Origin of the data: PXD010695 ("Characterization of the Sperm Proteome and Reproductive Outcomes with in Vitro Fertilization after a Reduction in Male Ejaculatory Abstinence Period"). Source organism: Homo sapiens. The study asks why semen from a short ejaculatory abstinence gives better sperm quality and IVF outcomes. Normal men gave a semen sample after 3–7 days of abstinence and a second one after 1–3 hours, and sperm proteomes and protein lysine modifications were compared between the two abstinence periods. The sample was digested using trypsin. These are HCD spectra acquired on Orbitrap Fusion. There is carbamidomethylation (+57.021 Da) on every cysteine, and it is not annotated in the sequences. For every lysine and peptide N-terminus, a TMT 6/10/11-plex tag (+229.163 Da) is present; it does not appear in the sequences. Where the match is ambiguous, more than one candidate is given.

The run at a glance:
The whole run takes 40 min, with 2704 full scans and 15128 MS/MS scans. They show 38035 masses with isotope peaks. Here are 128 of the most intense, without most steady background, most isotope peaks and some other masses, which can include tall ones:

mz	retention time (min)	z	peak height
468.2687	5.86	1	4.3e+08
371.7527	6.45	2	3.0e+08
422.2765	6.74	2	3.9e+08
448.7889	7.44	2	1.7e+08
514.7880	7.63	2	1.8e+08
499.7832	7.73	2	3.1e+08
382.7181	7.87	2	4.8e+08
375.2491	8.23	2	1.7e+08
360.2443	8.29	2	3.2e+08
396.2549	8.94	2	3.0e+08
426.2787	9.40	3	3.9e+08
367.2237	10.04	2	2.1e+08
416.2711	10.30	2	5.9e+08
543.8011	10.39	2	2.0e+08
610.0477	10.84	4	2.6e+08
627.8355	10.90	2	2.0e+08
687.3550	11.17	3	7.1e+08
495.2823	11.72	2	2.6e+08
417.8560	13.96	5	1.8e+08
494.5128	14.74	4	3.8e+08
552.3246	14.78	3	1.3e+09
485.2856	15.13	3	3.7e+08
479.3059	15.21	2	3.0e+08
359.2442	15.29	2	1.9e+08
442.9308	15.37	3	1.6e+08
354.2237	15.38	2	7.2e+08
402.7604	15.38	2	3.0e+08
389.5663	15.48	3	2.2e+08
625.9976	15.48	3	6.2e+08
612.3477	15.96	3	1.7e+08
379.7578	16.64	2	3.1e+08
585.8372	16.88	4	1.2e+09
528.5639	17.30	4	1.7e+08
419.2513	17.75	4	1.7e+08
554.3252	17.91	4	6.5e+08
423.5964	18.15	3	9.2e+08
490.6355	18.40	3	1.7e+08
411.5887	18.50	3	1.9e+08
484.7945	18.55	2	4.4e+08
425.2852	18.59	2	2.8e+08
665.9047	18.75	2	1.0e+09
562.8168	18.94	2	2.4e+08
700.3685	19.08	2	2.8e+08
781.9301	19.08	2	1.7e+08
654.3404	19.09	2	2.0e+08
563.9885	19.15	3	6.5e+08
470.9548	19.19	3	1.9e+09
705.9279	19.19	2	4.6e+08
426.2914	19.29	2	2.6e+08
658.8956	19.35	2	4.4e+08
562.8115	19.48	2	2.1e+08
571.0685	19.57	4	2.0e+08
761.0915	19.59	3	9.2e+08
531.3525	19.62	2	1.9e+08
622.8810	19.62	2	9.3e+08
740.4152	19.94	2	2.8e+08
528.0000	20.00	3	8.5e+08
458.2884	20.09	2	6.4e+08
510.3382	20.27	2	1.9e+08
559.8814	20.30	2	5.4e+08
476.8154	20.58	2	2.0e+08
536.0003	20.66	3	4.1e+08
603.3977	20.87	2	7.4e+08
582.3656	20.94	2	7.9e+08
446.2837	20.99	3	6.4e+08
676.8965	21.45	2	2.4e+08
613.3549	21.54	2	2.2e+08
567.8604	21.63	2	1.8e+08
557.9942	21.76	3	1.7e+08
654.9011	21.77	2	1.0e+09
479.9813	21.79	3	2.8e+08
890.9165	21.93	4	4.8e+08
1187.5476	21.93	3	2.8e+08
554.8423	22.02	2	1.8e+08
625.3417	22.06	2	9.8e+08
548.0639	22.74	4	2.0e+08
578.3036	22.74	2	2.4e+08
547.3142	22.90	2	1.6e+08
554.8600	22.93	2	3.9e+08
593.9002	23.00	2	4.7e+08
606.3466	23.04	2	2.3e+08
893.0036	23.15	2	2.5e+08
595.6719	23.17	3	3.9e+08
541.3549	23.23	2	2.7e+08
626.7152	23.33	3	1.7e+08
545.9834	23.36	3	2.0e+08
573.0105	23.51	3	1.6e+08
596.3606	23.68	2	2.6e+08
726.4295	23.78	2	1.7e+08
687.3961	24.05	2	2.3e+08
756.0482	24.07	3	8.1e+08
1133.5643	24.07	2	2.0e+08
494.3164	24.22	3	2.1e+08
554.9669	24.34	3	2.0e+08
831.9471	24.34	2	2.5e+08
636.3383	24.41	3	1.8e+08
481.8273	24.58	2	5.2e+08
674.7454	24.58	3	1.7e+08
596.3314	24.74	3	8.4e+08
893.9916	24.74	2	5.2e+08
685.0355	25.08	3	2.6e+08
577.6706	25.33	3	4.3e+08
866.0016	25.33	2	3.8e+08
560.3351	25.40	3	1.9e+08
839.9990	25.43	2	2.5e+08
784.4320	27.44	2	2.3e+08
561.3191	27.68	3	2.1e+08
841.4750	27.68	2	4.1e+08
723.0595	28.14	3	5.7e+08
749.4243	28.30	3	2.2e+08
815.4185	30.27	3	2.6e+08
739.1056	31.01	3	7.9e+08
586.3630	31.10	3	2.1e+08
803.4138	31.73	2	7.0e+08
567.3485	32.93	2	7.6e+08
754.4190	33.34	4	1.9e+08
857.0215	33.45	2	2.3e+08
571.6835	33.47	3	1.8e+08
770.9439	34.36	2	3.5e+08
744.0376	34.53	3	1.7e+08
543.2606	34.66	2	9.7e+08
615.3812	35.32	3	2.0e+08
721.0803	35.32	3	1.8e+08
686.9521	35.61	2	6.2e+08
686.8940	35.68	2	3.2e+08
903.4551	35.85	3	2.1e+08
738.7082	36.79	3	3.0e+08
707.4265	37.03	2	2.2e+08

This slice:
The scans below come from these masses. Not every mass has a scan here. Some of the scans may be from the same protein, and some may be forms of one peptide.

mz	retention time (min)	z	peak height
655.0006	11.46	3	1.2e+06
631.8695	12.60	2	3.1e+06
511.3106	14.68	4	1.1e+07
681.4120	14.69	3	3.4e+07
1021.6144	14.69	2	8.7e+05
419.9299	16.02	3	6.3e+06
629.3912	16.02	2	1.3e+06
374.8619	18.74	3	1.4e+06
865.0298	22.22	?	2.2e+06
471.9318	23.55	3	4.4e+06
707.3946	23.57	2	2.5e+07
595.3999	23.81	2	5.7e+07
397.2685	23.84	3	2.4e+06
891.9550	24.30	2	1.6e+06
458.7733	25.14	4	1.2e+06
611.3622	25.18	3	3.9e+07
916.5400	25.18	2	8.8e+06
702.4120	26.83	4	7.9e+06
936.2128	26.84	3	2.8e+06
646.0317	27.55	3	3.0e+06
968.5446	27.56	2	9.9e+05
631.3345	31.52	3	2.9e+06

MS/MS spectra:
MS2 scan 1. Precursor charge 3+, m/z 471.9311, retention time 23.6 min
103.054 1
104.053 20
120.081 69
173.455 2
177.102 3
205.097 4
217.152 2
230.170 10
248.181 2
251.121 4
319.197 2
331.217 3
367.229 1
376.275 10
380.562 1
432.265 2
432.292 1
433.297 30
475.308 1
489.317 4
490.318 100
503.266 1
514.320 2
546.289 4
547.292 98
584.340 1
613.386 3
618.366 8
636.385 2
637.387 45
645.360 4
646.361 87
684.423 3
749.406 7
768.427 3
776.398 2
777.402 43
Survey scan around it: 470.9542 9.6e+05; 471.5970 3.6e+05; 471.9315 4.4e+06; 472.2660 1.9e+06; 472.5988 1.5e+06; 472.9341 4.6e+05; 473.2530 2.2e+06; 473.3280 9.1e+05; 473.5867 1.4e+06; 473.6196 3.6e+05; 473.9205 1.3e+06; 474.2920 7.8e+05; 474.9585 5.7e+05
Peptide matches:
1. TTDVMFGGK	firm
Protein: S-adenosylhomocysteine hydrolase-like protein 1 (AHCYL1, O43865)
Fragment ions: 490.32 is y3; 547.29 is b3; 646.36 is b4; 120.08 is Imm-F; 637.39 is y4; 777.40 is b5; 433.30 is y2; 104.05 is Imm-M; 230.17 is whole tag; 376.28 is y1; 618.37 is a4; 749.41 is a5; 205.10 is internal FG; 768.43 is y5; 177.10 is internal FG-CO; 331.22 is b1; 319.20 is y4²⁺; 432.27 is b2; 217.15 is y2²⁺

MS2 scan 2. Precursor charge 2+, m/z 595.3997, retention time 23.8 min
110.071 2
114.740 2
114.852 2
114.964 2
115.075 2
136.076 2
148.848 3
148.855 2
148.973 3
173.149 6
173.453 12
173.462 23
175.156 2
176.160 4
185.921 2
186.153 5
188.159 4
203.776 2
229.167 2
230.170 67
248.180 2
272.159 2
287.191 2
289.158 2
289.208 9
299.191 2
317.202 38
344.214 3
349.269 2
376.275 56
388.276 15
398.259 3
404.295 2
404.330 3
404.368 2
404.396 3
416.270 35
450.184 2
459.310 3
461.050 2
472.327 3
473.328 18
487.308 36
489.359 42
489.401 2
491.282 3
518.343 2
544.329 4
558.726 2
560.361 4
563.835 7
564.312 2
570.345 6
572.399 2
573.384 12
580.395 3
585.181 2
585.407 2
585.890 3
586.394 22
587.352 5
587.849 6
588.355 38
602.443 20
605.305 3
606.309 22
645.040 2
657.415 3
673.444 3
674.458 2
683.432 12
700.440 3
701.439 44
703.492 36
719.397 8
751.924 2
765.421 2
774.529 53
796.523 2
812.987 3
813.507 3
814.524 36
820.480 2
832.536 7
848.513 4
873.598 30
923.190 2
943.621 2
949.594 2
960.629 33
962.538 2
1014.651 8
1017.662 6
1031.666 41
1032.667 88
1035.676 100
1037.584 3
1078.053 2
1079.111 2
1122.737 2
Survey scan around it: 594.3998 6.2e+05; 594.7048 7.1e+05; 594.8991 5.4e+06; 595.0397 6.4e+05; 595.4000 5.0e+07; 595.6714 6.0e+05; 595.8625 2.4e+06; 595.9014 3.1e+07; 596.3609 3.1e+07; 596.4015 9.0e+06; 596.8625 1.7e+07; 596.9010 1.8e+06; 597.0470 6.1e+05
Peptide matches:
1. SVATILK	firm
Protein: IQ domain-containing protein N (IQCN, Q9H0B3)
Fragment ions: 230.17 is whole tag; 376.28 is y1; 774.53 is y5; 701.44 is b5; 489.36 is y2; 317.20 is b1; 588.36 is b4; 703.49 is y4; 814.52 is b6; 487.31 is b3; 416.27 is b2; 873.60 is y6; 586.39 is prec-H2O²⁺; 602.44 is y3; 388.28 is a2; 683.43 is b5-H2O; 289.21 is a1; 570.35 is b4-H2O; 560.36 is a4; 459.31 is a3; 673.44 is a5; 398.26 is b2-H2O; 272.16 is internal VAT

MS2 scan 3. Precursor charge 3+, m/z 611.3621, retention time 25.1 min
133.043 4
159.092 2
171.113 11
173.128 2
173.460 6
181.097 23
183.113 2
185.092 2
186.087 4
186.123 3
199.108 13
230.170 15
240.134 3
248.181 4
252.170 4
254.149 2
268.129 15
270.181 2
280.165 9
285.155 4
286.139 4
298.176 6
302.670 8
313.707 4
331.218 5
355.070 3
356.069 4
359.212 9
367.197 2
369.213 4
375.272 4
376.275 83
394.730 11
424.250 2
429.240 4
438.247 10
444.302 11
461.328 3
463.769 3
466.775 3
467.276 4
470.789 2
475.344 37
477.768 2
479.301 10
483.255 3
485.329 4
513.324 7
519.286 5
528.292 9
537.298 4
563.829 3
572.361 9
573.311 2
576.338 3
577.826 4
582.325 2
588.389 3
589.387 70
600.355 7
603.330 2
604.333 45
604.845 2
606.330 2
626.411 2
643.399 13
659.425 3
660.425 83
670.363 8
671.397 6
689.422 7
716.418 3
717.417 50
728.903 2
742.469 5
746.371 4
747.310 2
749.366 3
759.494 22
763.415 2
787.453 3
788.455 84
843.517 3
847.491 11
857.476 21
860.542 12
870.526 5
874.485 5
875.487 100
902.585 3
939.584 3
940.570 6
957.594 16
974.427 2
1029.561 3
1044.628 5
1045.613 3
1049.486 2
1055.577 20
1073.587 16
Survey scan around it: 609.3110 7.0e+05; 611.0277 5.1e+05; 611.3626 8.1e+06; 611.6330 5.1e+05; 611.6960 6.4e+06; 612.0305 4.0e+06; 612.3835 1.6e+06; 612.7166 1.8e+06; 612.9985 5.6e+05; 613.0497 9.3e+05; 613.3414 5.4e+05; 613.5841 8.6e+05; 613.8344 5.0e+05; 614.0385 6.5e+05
Peptide matches:
1. TLCLASPTVANVK	firm
Protein: IQ domain-containing protein N (IQCN, Q9H0B3)
Fragment ions: 875.49 is b6; 788.46 is b5; 376.28 is y1; 660.43 is y4; 589.39 is y3; 717.42 is b4; 604.33 is b3; 475.34 is y2; 181.10 is internal PT-H2O; 759.49 is y5; 857.48 is b6-H2O; 1055.58 is b8-H2O; 1073.59 is b8; 957.59 is y7; 230.17 is whole tag; 268.13 is internal SPT-H2O; 199.11 is internal PT; 643.40 is y4-NH3; 860.54 is y6; 171.11 is internal VA; 847.49 is a6; 444.30 is b2; 479.30 is y7²⁺; 572.36 is y3-NH3; 280.17 is internal PTV-H2O; 689.42 is a4; 298.18 is internal PTV; 940.57 is y7-NH3; 331.22 is b1; 1044.63 is y8; 742.47 is y5-NH3; 369.21 is internal LASP; 186.09 is internal AN; 286.14 is internal SPT; 285.16 is internal VAN; 133.04 is Imm-C(cam); 843.52 is y6-NH3; 483.26 is internal PTVAN; 939.58 is y7-H2O; 576.34 is a3; 185.09 is internal SP; 470.79 is y7-NH3²⁺; 582.33 is internal PTVANV

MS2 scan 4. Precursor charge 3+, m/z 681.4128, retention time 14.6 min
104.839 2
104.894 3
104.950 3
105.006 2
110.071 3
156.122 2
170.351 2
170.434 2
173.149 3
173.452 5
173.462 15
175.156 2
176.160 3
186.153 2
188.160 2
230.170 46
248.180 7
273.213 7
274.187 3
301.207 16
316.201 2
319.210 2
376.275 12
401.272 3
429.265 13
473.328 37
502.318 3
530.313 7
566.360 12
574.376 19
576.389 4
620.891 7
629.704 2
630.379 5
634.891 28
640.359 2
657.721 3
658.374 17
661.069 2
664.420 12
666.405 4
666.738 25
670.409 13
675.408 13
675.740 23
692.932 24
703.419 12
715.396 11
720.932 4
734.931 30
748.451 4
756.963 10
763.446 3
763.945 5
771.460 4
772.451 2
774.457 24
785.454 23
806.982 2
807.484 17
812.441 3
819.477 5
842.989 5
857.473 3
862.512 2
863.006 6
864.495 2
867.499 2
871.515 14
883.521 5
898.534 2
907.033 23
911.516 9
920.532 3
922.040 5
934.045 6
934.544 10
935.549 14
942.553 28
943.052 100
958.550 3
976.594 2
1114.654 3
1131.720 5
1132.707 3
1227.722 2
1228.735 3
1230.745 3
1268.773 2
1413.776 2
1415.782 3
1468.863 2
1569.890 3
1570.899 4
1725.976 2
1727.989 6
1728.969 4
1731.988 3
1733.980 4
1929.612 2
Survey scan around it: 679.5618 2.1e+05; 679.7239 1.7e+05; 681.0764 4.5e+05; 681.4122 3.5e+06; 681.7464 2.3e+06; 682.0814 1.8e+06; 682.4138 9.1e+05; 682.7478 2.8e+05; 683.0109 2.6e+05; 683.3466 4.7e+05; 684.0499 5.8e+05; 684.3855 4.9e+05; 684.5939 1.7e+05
Peptide matches:
1. AQTQGPVKAETPK	firm
Protein: IQ domain-containing protein N (IQCN, Q9H0B3)
Fragment ions: 230.17 is whole tag; 473.33 is y2; 734.93 is b10²⁺; 634.89 is b8²⁺; 692.93 is y9²⁺; 774.46 is y5; 675.74 is prec-NH3³⁺; 785.45 is b11²⁺; 574.38 is y3; 658.37 is b4; 807.48 is y11²⁺; 301.21 is b1; 871.52 is y12²⁺; 675.41 is prec-H2O³⁺; 670.41 is b9²⁺; 429.27 is b2; 376.28 is y1; 703.42 is y4; 566.36 is y6²⁺; 664.42 is y8²⁺; 715.40 is b5; 756.96 is y10²⁺; 911.52 is b7; 273.21 is a1; 530.31 is b3; 863.01 is y12-NH3²⁺; 883.52 is a7; 1131.72 is y6; 630.38 is a4; 748.45 is y10-NH3²⁺; 1570.90 is b11+i; 1569.89 is b11; 401.27 is a2; 502.32 is a3; 812.44 is b6; 1468.86 is b10; 862.51 is y12-H2O²⁺; 1268.77 is b8; 640.36 is b4-H2O

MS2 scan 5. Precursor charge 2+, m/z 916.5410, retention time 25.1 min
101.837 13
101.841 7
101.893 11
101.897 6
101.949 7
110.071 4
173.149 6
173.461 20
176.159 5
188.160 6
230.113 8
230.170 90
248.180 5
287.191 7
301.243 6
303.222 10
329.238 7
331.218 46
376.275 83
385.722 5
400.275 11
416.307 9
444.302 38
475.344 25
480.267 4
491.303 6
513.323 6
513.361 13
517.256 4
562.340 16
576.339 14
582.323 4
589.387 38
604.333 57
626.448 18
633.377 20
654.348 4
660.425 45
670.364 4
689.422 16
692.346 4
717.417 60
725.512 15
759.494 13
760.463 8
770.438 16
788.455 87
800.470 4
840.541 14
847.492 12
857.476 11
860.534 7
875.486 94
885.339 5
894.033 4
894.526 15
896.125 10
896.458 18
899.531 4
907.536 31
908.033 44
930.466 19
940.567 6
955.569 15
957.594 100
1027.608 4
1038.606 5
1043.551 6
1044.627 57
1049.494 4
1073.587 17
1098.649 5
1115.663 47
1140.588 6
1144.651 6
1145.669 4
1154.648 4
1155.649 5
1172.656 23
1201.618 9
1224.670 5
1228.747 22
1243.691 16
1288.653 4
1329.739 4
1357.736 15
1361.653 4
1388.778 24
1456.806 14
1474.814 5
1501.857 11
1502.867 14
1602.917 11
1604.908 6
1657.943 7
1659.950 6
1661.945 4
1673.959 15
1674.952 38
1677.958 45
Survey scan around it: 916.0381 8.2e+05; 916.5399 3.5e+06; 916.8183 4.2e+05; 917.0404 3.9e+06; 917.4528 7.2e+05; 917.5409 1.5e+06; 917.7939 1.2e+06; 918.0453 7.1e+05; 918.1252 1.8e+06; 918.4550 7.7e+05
Same neutral mass as scan 3, at another charge and at about the same time. Recurring here: scan 3's y1, y2, y3, y4, y5, y6, y7 and y8.
Peptide matches:
1. TLCLASPTVANVK	firm
Protein: IQ domain-containing protein N (IQCN, Q9H0B3)
Fragment ions: 957.59 is y7; 875.49 is b6; 230.17 is whole tag; 788.46 is b5; 376.28 is y1; 717.42 is b4; 1044.63 is y8; 604.33 is b3; 1115.66 is y9; 331.22 is b1; 660.43 is y4; 908.03 is prec-NH3²⁺; 444.30 is b2; 589.39 is y3; 907.54 is prec-H2O²⁺; 475.34 is y2; 1388.78 is y11; 1172.66 is b9; 1228.75 is y10; 1073.59 is b8; 1243.69 is b10; 770.44 is b5-H2O; 689.42 is a4; 1357.74 is b11; 1502.87 is y12+i; 576.34 is a3; 1456.81 is b12; 759.49 is y5; 847.49 is a6; 1501.86 is y12; 857.48 is b6-H2O; 303.22 is a1; 416.31 is a2; 760.46 is a5; 860.53 is y6; 940.57 is y7-NH3; 1155.65 is b9-H2O+i; 1154.65 is b9-H2O; 582.32 is internal PTVANV; 1027.61 is y8-NH3; 1329.74 is a11
Likely co-fragmented peptide: VAILVDDM(+15.99)ADTCGTICHAADK, 3+, precursor 917.46. Ions: 400.28 is b2; 491.30 is y2; 513.36 is b3; 562.34 is y3; 626.45 is b4; 633.38 is y4; 725.51 is b5; 840.54 is b6; 930.47 is y6; 955.57 is b7; 1043.55 is y7; 1201.62 is y9; 1361.65 is y10

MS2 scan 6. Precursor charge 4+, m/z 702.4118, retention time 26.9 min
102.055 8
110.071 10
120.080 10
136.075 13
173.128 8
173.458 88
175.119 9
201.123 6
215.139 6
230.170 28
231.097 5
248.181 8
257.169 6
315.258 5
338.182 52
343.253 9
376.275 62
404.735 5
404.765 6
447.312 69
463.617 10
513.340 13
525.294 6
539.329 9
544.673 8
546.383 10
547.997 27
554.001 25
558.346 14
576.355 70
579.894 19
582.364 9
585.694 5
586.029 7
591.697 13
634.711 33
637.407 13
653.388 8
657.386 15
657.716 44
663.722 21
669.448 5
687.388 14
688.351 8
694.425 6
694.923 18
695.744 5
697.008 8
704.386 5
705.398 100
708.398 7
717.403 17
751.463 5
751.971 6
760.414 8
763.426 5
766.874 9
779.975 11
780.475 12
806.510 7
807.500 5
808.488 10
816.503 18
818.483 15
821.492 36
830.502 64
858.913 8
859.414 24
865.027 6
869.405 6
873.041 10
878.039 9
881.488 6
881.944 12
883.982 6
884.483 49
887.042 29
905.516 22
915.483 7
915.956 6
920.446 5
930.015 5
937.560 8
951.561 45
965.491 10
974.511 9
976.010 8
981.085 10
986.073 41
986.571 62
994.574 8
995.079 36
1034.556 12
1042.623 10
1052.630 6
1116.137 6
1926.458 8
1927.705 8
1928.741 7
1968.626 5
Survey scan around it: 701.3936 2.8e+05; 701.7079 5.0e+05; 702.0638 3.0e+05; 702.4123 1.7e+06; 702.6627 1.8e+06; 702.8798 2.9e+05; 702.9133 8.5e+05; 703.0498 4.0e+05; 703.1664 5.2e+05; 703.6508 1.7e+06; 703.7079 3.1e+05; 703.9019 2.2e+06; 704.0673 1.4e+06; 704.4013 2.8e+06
Peptide matches:
1. KKVDDDLGTIESLEEAK	firm
Protein: Myosin-10 (MYH10, P35580)
Fragment ions: 705.40 is y4; 576.36 is y3; 447.31 is y2; 830.50 is b9²⁺; 376.28 is y1; 986.57 is b12-NH3²⁺; 951.56 is b11²⁺; 986.07 is b12-H2O²⁺; 821.49 is b9-H2O²⁺; 995.08 is b12²⁺; 634.71 is b11³⁺; 887.04 is b10²⁺; 230.17 is whole tag; 554.00 is b9³⁺; 905.52 is y6; 663.72 is b12³⁺; 579.89 is b4²⁺; 694.92 is b6²⁺; 818.48 is y5; 687.39 is y4-H2O; 558.35 is y3-H2O; 591.70 is b10³⁺; 637.41 is b5²⁺; 780.48 is b8²⁺+i; 1034.56 is y7; 779.98 is b8²⁺; 463.62 is b6³⁺; 1042.62 is b13-H2O²⁺; 878.04 is b10-H2O²⁺; 173.13 is internal SL-CO; 102.06 is Imm-E; 1116.14 is b14²⁺; 201.12 is internal SL; 215.14 is internal TI; 751.97 is b7²⁺+i; 751.46 is b7²⁺

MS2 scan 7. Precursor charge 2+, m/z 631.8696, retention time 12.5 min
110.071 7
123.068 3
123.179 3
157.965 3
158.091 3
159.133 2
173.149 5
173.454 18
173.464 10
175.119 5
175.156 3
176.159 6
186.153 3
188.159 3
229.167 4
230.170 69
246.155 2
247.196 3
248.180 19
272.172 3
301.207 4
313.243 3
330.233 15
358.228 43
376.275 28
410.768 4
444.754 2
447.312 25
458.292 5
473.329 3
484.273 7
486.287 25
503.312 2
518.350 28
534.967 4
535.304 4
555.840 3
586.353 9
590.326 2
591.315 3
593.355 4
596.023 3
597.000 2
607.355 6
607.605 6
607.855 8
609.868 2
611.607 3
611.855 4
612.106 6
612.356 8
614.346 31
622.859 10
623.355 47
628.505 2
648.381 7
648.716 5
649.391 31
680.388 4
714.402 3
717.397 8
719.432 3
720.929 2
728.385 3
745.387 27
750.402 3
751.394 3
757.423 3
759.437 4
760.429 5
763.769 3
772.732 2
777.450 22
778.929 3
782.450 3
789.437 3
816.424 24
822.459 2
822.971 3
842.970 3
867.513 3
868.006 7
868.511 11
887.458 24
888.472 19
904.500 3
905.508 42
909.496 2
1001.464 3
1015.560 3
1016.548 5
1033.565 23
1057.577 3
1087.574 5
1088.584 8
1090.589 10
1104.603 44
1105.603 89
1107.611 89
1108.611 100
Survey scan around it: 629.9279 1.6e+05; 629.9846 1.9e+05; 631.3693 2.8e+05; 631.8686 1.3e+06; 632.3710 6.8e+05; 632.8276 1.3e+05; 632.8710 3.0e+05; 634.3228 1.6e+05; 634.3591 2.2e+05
Peptide matches:
1. QQQMAAK	firm
Protein: IQ domain-containing protein N (IQCN, Q9H0B3)
Fragment ions: 230.17 is whole tag; 623.36 is prec-NH3²⁺; 358.23 is b1; 905.51 is y6; 614.35 is b3; 649.39 is y4; 376.28 is y1; 518.35 is y3; 745.39 is b4; 486.29 is b2; 447.31 is y2; 816.42 is b5; 887.46 is b6; 777.45 is y5; 330.23 is a1; 622.86 is prec-H2O²⁺; 586.35 is a3; 717.40 is a4; 760.43 is y5-NH3; 458.29 is a2

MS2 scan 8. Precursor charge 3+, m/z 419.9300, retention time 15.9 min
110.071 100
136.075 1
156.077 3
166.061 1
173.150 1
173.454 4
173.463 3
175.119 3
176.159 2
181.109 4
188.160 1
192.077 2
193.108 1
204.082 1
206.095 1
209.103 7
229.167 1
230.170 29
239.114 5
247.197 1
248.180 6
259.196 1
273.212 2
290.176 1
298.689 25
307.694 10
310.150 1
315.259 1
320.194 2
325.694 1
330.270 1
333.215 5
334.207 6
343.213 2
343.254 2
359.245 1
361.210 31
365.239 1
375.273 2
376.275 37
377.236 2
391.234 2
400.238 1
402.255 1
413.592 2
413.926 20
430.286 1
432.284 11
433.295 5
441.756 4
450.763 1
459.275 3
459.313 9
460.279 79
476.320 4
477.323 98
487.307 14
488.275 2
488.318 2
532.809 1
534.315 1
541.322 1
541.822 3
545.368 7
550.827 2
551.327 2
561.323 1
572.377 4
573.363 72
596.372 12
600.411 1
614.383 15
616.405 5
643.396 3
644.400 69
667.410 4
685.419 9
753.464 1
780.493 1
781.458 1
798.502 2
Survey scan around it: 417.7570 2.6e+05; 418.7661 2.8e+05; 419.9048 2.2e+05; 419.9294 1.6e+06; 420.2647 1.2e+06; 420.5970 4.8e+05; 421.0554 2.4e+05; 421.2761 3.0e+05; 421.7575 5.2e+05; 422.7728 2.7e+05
Peptide matches:
1. MVIAHTK	firm
Protein: Beta-glucuronidase (GUSB, P08236)
Fragment ions: 110.07 is Imm-H; 477.32 is y2; 460.28 is b2; 573.36 is b3; 644.40 is b4; 376.28 is y1; 361.21 is b1; 230.17 is whole tag; 298.69 is y3-H2O²⁺; 413.93 is prec-H2O³⁺; 614.38 is y3; 596.37 is y3-H2O; 432.28 is a2; 307.69 is y3²⁺; 459.31 is y2-H2O; 685.42 is y4; 209.10 is internal AH; 545.37 is a3; 334.21 is y4-H2O²⁺; 616.41 is a4; 333.22 is a1; 239.11 is internal HT; 667.41 is y4-H2O; 441.76 is b6²⁺; 181.11 is internal AH-CO; 391.23 is b5²⁺; 798.50 is y5; 343.21 is y4²⁺; 310.15 is internal AHT; 781.46 is b5; 359.25 is y1-NH3; 753.46 is a5; 780.49 is y5-H2O

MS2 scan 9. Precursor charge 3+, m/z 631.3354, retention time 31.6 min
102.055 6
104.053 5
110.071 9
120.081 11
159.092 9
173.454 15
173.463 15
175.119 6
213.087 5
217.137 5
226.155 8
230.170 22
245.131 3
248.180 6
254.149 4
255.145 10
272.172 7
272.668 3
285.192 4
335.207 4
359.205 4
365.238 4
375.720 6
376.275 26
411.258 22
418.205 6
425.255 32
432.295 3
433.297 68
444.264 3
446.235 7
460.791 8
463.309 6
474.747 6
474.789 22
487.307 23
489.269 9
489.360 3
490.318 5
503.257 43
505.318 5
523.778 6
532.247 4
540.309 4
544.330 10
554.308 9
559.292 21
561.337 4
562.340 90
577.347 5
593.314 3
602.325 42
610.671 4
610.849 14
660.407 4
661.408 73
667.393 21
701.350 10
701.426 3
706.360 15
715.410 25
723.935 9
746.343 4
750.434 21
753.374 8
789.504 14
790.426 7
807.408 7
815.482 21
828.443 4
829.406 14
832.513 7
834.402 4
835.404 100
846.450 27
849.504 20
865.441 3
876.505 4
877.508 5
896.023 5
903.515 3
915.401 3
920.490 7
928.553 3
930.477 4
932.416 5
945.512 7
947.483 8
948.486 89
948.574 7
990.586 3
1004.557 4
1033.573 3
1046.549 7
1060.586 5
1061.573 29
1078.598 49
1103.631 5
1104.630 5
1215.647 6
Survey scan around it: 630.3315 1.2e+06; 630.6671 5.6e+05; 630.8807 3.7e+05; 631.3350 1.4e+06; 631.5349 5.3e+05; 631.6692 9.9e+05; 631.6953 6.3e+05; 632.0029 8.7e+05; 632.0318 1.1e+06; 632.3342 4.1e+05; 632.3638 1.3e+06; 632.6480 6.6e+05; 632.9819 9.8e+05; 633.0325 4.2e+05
Peptide matches:
1. IGSPPS(+79.97)VVMLVGSSPR	good
Protein: IQ domain-containing protein N (IQCN, Q9H0B3)
Fragment ions: 503.26 is y5; 602.33 is y6; 846.45 is y8; 715.41 is y7; 487.31 is b3; 230.17 is whole tag; 750.43 is b6-H3PO4; 849.50 is b7-H3PO4; 255.15 is y2-NH3; 947.48 is b7; 945.51 is y9; 948.57 is b8-H3PO4; 1046.55 is b8; 272.17 is y2; 446.24 is y4; 175.12 is y1; 104.05 is Imm-M; 359.21 is y3; 828.44 is y8-H2O

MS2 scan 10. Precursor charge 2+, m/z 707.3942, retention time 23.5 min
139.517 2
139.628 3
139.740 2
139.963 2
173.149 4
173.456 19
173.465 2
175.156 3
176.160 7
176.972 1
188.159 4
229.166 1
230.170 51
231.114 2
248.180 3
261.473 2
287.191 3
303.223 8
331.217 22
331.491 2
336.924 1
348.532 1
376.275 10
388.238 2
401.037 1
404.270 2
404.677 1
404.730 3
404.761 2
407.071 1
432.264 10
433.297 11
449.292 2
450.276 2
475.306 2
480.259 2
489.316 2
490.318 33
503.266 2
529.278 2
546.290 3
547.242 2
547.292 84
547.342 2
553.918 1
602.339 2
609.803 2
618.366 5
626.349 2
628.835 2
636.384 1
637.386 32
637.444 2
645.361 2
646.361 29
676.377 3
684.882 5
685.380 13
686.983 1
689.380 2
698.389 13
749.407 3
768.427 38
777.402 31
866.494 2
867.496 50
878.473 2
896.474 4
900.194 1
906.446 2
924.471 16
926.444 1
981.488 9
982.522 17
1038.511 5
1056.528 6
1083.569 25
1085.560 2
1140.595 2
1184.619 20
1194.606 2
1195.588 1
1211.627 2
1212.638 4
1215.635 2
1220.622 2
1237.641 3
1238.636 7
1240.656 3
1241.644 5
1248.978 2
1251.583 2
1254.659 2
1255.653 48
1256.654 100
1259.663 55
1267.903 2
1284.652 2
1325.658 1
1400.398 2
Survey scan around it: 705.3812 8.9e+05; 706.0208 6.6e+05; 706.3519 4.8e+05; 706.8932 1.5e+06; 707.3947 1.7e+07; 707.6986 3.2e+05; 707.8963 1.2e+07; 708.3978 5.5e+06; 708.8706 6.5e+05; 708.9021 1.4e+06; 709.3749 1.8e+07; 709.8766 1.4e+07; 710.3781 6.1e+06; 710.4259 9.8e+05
Same neutral mass as scan 1, at another charge and at about the same time. Recurring here: scan 1's b3, b4, b5, y1, y2, y3, y4 and y5.
Peptide matches:
1. TTDVMFGGK	firm
Protein: S-adenosylhomocysteine hydrolase-like protein 1 (AHCYL1, O43865)
Fragment ions: 547.29 is b3; 230.17 is whole tag; 867.50 is y6; 768.43 is y5; 490.32 is y3; 637.39 is y4; 777.40 is b5; 646.36 is b4; 1083.57 is y8; 331.22 is b1; 982.52 is y7; 924.47 is b6; 698.39 is prec-H2O²⁺; 433.30 is y2; 432.26 is b2; 376.28 is y1; 981.49 is b7; 303.22 is a1; 1038.51 is b8; 618.37 is a4; 896.47 is a6; 749.41 is a5; 404.27 is a2; 529.28 is b3-H2O; 231.11 is internal VM

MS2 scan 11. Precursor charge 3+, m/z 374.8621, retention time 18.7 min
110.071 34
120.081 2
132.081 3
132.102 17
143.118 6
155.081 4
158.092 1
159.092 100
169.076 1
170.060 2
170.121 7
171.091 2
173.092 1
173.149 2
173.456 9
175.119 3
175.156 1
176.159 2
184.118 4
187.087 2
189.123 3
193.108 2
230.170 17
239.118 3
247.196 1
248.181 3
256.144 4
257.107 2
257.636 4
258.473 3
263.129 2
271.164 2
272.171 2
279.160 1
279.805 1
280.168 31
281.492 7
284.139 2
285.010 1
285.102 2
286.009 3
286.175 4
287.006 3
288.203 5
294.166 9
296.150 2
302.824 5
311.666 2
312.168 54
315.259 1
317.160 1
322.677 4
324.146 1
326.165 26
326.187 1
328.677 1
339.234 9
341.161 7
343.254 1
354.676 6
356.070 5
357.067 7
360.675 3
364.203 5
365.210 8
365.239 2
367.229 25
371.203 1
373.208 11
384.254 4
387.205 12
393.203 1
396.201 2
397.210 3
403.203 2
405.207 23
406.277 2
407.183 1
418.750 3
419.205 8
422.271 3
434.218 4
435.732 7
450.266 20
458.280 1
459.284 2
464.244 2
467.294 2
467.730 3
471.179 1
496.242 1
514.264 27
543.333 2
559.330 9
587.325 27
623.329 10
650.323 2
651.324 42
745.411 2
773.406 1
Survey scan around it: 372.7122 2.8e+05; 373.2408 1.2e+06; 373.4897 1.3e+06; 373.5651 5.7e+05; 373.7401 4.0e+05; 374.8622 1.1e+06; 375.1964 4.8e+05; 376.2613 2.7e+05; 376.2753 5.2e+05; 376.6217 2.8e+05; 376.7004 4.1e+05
Peptide matches:
1. HM(+15.99)HWPGI	firm
Protein: IQ domain-containing protein N (IQCN, Q9H0B3)
Fragment ions: 159.09 is Imm-W; 651.32 is b3; 110.07 is Imm-H; 514.26 is b2; 587.33 is b3-CH4SO; 326.17 is b3²⁺; 367.23 is b1; 450.27 is b2-CH4SO; 230.17 is whole tag; 132.10 is y1; 623.33 is a3; 339.23 is a1; 419.21 is b4²⁺; 341.16 is internal WPG; 155.08 is internal PG; 184.12 is b1²⁺; 257.64 is b2²⁺; 286.18 is y3; 256.14 is internal WP-CO; 467.73 is b5²⁺; 189.12 is y2; 296.15 is internal HW-CO; 257.11 is internal M(+15.99)H-CO; 284.14 is internal WP; 285.10 is internal M(+15.99)H; 773.41 is b4-CH4SO; 317.16 is b3-H2O²⁺; 496.24 is b6²⁺; 471.18 is internal M(+15.99)HW; 324.15 is internal HW

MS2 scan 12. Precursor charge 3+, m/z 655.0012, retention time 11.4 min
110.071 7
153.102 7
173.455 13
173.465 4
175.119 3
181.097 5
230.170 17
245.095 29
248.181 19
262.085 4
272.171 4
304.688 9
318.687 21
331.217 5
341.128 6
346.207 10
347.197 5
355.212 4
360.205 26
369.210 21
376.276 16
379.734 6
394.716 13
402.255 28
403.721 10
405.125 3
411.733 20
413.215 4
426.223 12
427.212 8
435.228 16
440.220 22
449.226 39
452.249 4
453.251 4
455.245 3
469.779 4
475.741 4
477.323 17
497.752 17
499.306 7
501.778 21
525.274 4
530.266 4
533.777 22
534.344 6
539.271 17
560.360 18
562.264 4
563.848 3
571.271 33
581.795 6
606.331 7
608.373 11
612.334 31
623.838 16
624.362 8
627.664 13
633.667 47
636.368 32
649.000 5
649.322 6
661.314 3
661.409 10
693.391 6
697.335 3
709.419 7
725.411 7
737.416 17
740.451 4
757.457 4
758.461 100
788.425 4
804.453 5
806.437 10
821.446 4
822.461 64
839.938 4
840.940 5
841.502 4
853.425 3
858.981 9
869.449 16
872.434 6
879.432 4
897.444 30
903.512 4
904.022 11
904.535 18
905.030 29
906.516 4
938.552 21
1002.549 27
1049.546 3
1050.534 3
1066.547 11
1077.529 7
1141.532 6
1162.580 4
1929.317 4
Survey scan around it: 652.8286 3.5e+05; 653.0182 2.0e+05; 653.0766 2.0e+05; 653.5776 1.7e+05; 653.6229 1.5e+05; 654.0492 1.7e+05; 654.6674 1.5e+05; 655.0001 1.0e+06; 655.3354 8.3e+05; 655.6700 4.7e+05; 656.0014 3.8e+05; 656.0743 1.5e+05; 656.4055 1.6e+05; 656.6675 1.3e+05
Peptide matches:
1. TAPHTCPM(+15.99)PTM(+15.99)TK	firm
Protein: IQ domain-containing protein N (IQCN, Q9H0B3)
Fragment ions: 758.46 is y5-CH4SO; 822.46 is y5; 633.67 is prec-CH4SO³⁺; 449.23 is b6²⁺; 571.27 is b8²⁺; 636.37 is b4; 897.44 is b6; 245.10 is internal PM(+15.99); 402.26 is b2; 1002.55 is y7-CH4SO; 360.21 is b5-H2O²⁺; 533.78 is y7²⁺; 440.22 is b6-H2O²⁺; 318.69 is b4²⁺; 369.21 is b5²⁺; 501.78 is y7-CH4SO²⁺; 411.73 is y5²⁺; 560.36 is y3-CH4SO; 477.32 is y2; 497.75 is b7²⁺; 737.42 is b5; 230.17 is whole tag; 376.28 is y1; 869.45 is a6; 608.37 is a4; 1066.55 is y7; 661.41 is y4-CH4SO; 624.36 is y3; 110.07 is Imm-H; 725.41 is y4; 499.31 is b3; 1077.53 is b8-CH4SO; 709.42 is a5; 649.32 is prec-NH3³⁺; 379.73 is y5-CH4SO²⁺; 1141.53 is b8; 804.45 is y5-H2O; 649.00 is prec-H2O³⁺; 331.22 is b1; 1162.58 is y8-CH4SO; 562.26 is b8-H2O²⁺; 879.43 is b6-H2O; 262.09 is internal TC; 661.31 is b10-H2O²⁺; 405.13 is internal CPM(+15.99)

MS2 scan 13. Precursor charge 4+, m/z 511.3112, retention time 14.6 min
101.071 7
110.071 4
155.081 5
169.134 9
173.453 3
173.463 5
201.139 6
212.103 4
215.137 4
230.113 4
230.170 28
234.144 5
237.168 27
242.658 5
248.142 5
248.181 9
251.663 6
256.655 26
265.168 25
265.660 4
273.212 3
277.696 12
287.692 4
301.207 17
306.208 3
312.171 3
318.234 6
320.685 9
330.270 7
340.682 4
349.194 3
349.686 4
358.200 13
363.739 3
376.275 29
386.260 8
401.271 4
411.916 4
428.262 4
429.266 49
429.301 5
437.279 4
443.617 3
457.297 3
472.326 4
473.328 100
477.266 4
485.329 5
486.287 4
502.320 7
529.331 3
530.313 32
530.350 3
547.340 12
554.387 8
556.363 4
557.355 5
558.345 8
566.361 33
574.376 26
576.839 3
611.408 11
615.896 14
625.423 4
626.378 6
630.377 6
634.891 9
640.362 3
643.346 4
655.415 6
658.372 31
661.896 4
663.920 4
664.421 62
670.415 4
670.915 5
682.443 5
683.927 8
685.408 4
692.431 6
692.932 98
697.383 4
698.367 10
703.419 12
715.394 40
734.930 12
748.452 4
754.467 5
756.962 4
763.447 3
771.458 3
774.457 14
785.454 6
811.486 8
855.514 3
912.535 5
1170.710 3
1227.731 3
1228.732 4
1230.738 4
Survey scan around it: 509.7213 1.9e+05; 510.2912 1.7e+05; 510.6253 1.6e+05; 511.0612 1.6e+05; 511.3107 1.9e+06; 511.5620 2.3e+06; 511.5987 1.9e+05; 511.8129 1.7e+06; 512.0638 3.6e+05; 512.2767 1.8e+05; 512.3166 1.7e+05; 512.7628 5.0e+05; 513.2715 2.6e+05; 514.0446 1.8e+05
The same neutral mass as scan 4, at another charge and at about the same time. Shared peaks include scan 4's y2, y3, y4, y5, y6²⁺, y8²⁺, y9²⁺ and y10²⁺.
Peptide matches:
1. AQTQGPVKAETPK	firm
Protein: IQ domain-containing protein N (IQCN, Q9H0B3)
Fragment ions: 473.33 is y2; 692.93 is y9²⁺; 664.42 is y8²⁺; 429.27 is b2; 715.39 is b5; 566.36 is y6²⁺; 530.31 is b3; 658.37 is b4; 376.28 is y1; 230.17 is whole tag; 237.17 is y2²⁺; 574.38 is y3; 301.21 is b1; 774.46 is y5; 615.90 is y7²⁺; 734.93 is b10²⁺; 703.42 is y4; 611.41 is internal GPVK; 698.37 is b5-NH3; 634.89 is b8²⁺; 558.35 is internal KAE; 554.39 is internal PVK; 683.93 is y9-H2O²⁺; 101.07 is Imm-Q; 502.32 is a3; 630.38 is a4; 655.42 is y8-H2O²⁺; 785.45 is b11²⁺; 626.38 is b8-NH3²⁺; 155.08 is internal GP; 754.47 is internal PVKAE; 670.92 is b9²⁺+i; 557.36 is y3-NH3; 429.30 is internal KA; 685.41 is y4-H2O; 697.38 is b5-H2O; 556.36 is y3-H2O; 287.69 is y3²⁺; 661.90 is b9-NH3²⁺; 670.42 is b9²⁺; 401.27 is a2; 230.11 is internal QT; 625.42 is internal PVKA; 756.96 is y10²⁺; 748.45 is y10-NH3²⁺; 212.10 is internal QT-H2O; 640.36 is b4-H2O; 273.21 is a1; 855.51 is internal PVKAET

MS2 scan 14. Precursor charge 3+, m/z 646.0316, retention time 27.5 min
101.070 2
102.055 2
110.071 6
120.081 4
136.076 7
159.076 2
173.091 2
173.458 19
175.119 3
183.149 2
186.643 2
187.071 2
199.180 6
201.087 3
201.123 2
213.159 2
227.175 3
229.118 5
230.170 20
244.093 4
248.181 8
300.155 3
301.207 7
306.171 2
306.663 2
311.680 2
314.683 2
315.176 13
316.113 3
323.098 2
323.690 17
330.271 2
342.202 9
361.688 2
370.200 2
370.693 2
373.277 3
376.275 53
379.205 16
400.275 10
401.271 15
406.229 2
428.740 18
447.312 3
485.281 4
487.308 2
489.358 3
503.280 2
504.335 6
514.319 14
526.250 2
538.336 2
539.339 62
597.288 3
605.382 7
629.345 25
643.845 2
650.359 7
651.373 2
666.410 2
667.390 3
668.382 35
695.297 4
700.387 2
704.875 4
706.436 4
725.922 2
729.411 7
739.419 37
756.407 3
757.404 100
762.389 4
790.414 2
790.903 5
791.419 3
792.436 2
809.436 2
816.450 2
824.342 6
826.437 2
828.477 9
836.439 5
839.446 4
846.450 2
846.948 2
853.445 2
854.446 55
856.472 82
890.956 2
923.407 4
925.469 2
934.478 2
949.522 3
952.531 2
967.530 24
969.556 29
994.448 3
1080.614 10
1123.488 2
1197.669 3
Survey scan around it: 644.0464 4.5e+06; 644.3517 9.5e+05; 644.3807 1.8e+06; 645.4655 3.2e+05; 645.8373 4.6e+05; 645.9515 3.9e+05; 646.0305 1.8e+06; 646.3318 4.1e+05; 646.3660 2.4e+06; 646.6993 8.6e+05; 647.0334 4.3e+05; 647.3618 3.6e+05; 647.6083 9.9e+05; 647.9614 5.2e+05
Peptide matches:
1. AVNDQVLLDAEYK	firm
Protein: Coiled-coil domain-containing protein 7 (CCDC7, Q96M83)
Fragment ions: 757.40 is b5; 856.47 is b6; 539.34 is y2; 854.45 is y5; 376.28 is y1; 739.42 is y4; 668.38 is y3; 969.56 is b7; 629.35 is b4; 967.53 is y6; 230.17 is whole tag; 514.32 is b3; 400.28 is b2; 1080.61 is y7; 342.20 is internal LLD; 828.48 is a6; 301.21 is b1; 136.08 is Imm-Y; 729.41 is a5; 199.18 is internal LL-CO; 229.12 is internal LD; 836.44 is y5-H2O; 839.45 is b6-NH3; 244.09 is internal DQ; 201.09 is internal AE; 300.16 is internal LDA; 227.18 is internal LL; 316.11 is internal DAE; 1197.67 is b9; 949.52 is y6-H2O; 187.07 is internal DA; 101.07 is Imm-Q; 159.08 is internal DA-CO; 201.12 is internal LD-CO; 173.09 is internal AE-CO; 102.06 is Imm-E; 809.44 is y12-H2O²⁺; 213.16 is internal VL; 952.53 is b7-NH3

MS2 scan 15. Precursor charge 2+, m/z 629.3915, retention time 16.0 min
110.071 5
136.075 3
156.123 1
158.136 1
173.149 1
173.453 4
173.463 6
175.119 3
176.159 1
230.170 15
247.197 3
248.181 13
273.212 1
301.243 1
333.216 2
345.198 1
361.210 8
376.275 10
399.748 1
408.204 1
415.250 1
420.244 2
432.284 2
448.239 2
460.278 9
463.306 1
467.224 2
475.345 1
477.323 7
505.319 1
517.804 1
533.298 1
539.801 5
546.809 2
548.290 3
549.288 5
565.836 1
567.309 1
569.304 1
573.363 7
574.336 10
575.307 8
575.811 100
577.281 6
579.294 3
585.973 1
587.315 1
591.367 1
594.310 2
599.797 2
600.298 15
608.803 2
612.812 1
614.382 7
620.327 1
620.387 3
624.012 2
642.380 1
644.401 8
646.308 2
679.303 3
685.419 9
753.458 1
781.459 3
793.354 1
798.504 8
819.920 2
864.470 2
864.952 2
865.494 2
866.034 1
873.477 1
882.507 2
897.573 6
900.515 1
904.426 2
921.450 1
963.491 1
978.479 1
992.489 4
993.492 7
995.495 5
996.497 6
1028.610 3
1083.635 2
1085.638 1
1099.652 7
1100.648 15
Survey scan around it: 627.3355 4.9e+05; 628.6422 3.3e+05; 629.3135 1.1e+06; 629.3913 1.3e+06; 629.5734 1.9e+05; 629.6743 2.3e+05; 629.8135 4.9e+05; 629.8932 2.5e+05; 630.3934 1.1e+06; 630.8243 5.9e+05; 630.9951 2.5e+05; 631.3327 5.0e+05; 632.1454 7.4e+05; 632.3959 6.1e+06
Same neutral mass as scan 8, at another charge and at about the same time. Recurring here: scan 8's b3, b4, b5, y1, y2, y3, y4 and y5.
Peptide matches:
1. MVIAHTK	firm
Protein: Beta-glucuronidase (GUSB, P08236)
Fragment ions: 230.17 is whole tag; 376.28 is y1; 685.42 is y4; 460.28 is b2; 798.50 is y5; 644.40 is b4; 361.21 is b1; 573.36 is b3; 614.38 is y3; 477.32 is y2; 897.57 is y6; 110.07 is Imm-H; 620.39 is prec-H2O²⁺; 781.46 is b5; 333.22 is a1; 432.28 is a2; 882.51 is b6

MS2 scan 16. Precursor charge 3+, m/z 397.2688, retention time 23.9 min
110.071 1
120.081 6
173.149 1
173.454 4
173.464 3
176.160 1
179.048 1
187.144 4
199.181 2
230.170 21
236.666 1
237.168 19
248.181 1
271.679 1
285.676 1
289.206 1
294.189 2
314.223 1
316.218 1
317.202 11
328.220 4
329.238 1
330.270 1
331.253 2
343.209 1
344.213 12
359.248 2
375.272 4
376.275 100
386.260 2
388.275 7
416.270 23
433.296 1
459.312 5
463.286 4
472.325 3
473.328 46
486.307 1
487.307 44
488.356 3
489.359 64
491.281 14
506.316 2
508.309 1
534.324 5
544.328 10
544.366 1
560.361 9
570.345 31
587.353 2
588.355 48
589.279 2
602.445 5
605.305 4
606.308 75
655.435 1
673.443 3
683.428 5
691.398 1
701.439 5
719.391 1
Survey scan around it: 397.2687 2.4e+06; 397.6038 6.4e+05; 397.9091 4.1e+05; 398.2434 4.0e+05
The same neutral mass as scan 2, at another charge and at about the same time. The peaks in common include that scan's b1, b2, b3, b4, b5, y1, y2 and y3.
Peptide matches:
1. SVATILK	firm
Protein: IQ domain-containing protein N (IQCN, Q9H0B3)
Fragment ions: 376.28 is y1; 489.36 is y2; 588.36 is b4; 487.31 is b3; 570.35 is b4-H2O; 416.27 is b2; 230.17 is whole tag; 317.20 is b1; 560.36 is a4; 388.28 is a2; 701.44 is b5; 602.45 is y3; 459.31 is a3; 683.43 is b5-H2O; 328.22 is internal TIL; 673.44 is a5; 359.25 is y1-NH3; 289.21 is a1

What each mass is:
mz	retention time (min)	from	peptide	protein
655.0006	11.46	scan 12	TAPHTCPM(+15.99)PTM(+15.99)TK	IQCN
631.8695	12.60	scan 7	QQQMAAK	IQCN
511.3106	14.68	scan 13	AQTQGPVKAETPK	IQCN
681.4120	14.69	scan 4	AQTQGPVKAETPK	IQCN
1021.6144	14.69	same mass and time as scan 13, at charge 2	AQTQGPVKAETPK	IQCN
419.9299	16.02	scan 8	MVIAHTK	GUSB
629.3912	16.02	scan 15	MVIAHTK	GUSB
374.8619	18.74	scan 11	HM(+15.99)HWPGI	IQCN
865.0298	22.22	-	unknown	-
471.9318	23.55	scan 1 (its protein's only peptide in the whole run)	TTDVMFGGK	AHCYL1 (rests on one peptide)
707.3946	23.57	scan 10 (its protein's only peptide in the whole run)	TTDVMFGGK	AHCYL1 (rests on one peptide)
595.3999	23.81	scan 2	SVATILK	IQCN
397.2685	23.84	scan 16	SVATILK	IQCN
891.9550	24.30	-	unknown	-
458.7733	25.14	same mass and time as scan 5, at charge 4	TLCLASPTVANVK	IQCN
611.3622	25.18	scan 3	TLCLASPTVANVK	IQCN
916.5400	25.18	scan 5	TLCLASPTVANVK	IQCN
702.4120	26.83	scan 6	KKVDDDLGTIESLEEAK	MYH10
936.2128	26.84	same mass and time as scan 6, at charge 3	KKVDDDLGTIESLEEAK	MYH10
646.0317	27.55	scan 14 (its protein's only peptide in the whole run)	AVNDQVLLDAEYK	CCDC7 (rests on one peptide)
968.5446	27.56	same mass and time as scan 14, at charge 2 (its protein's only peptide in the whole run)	AVNDQVLLDAEYK	CCDC7 (rests on one peptide)
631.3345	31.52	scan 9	IGSPPS(+79.97)VVMLVGSSPR	IQCN

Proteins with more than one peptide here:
- Scans 2, 3, 4, 5, 7, 9, 11, 12, 13 and 16: 7 peptides of IQ domain-containing protein N (IQCN, Q9H0B3). These scans cover residues 312-324, 390-402, 510-529, 1052-1067, 1135-1141 and 1174-1180 of its 1180 residues.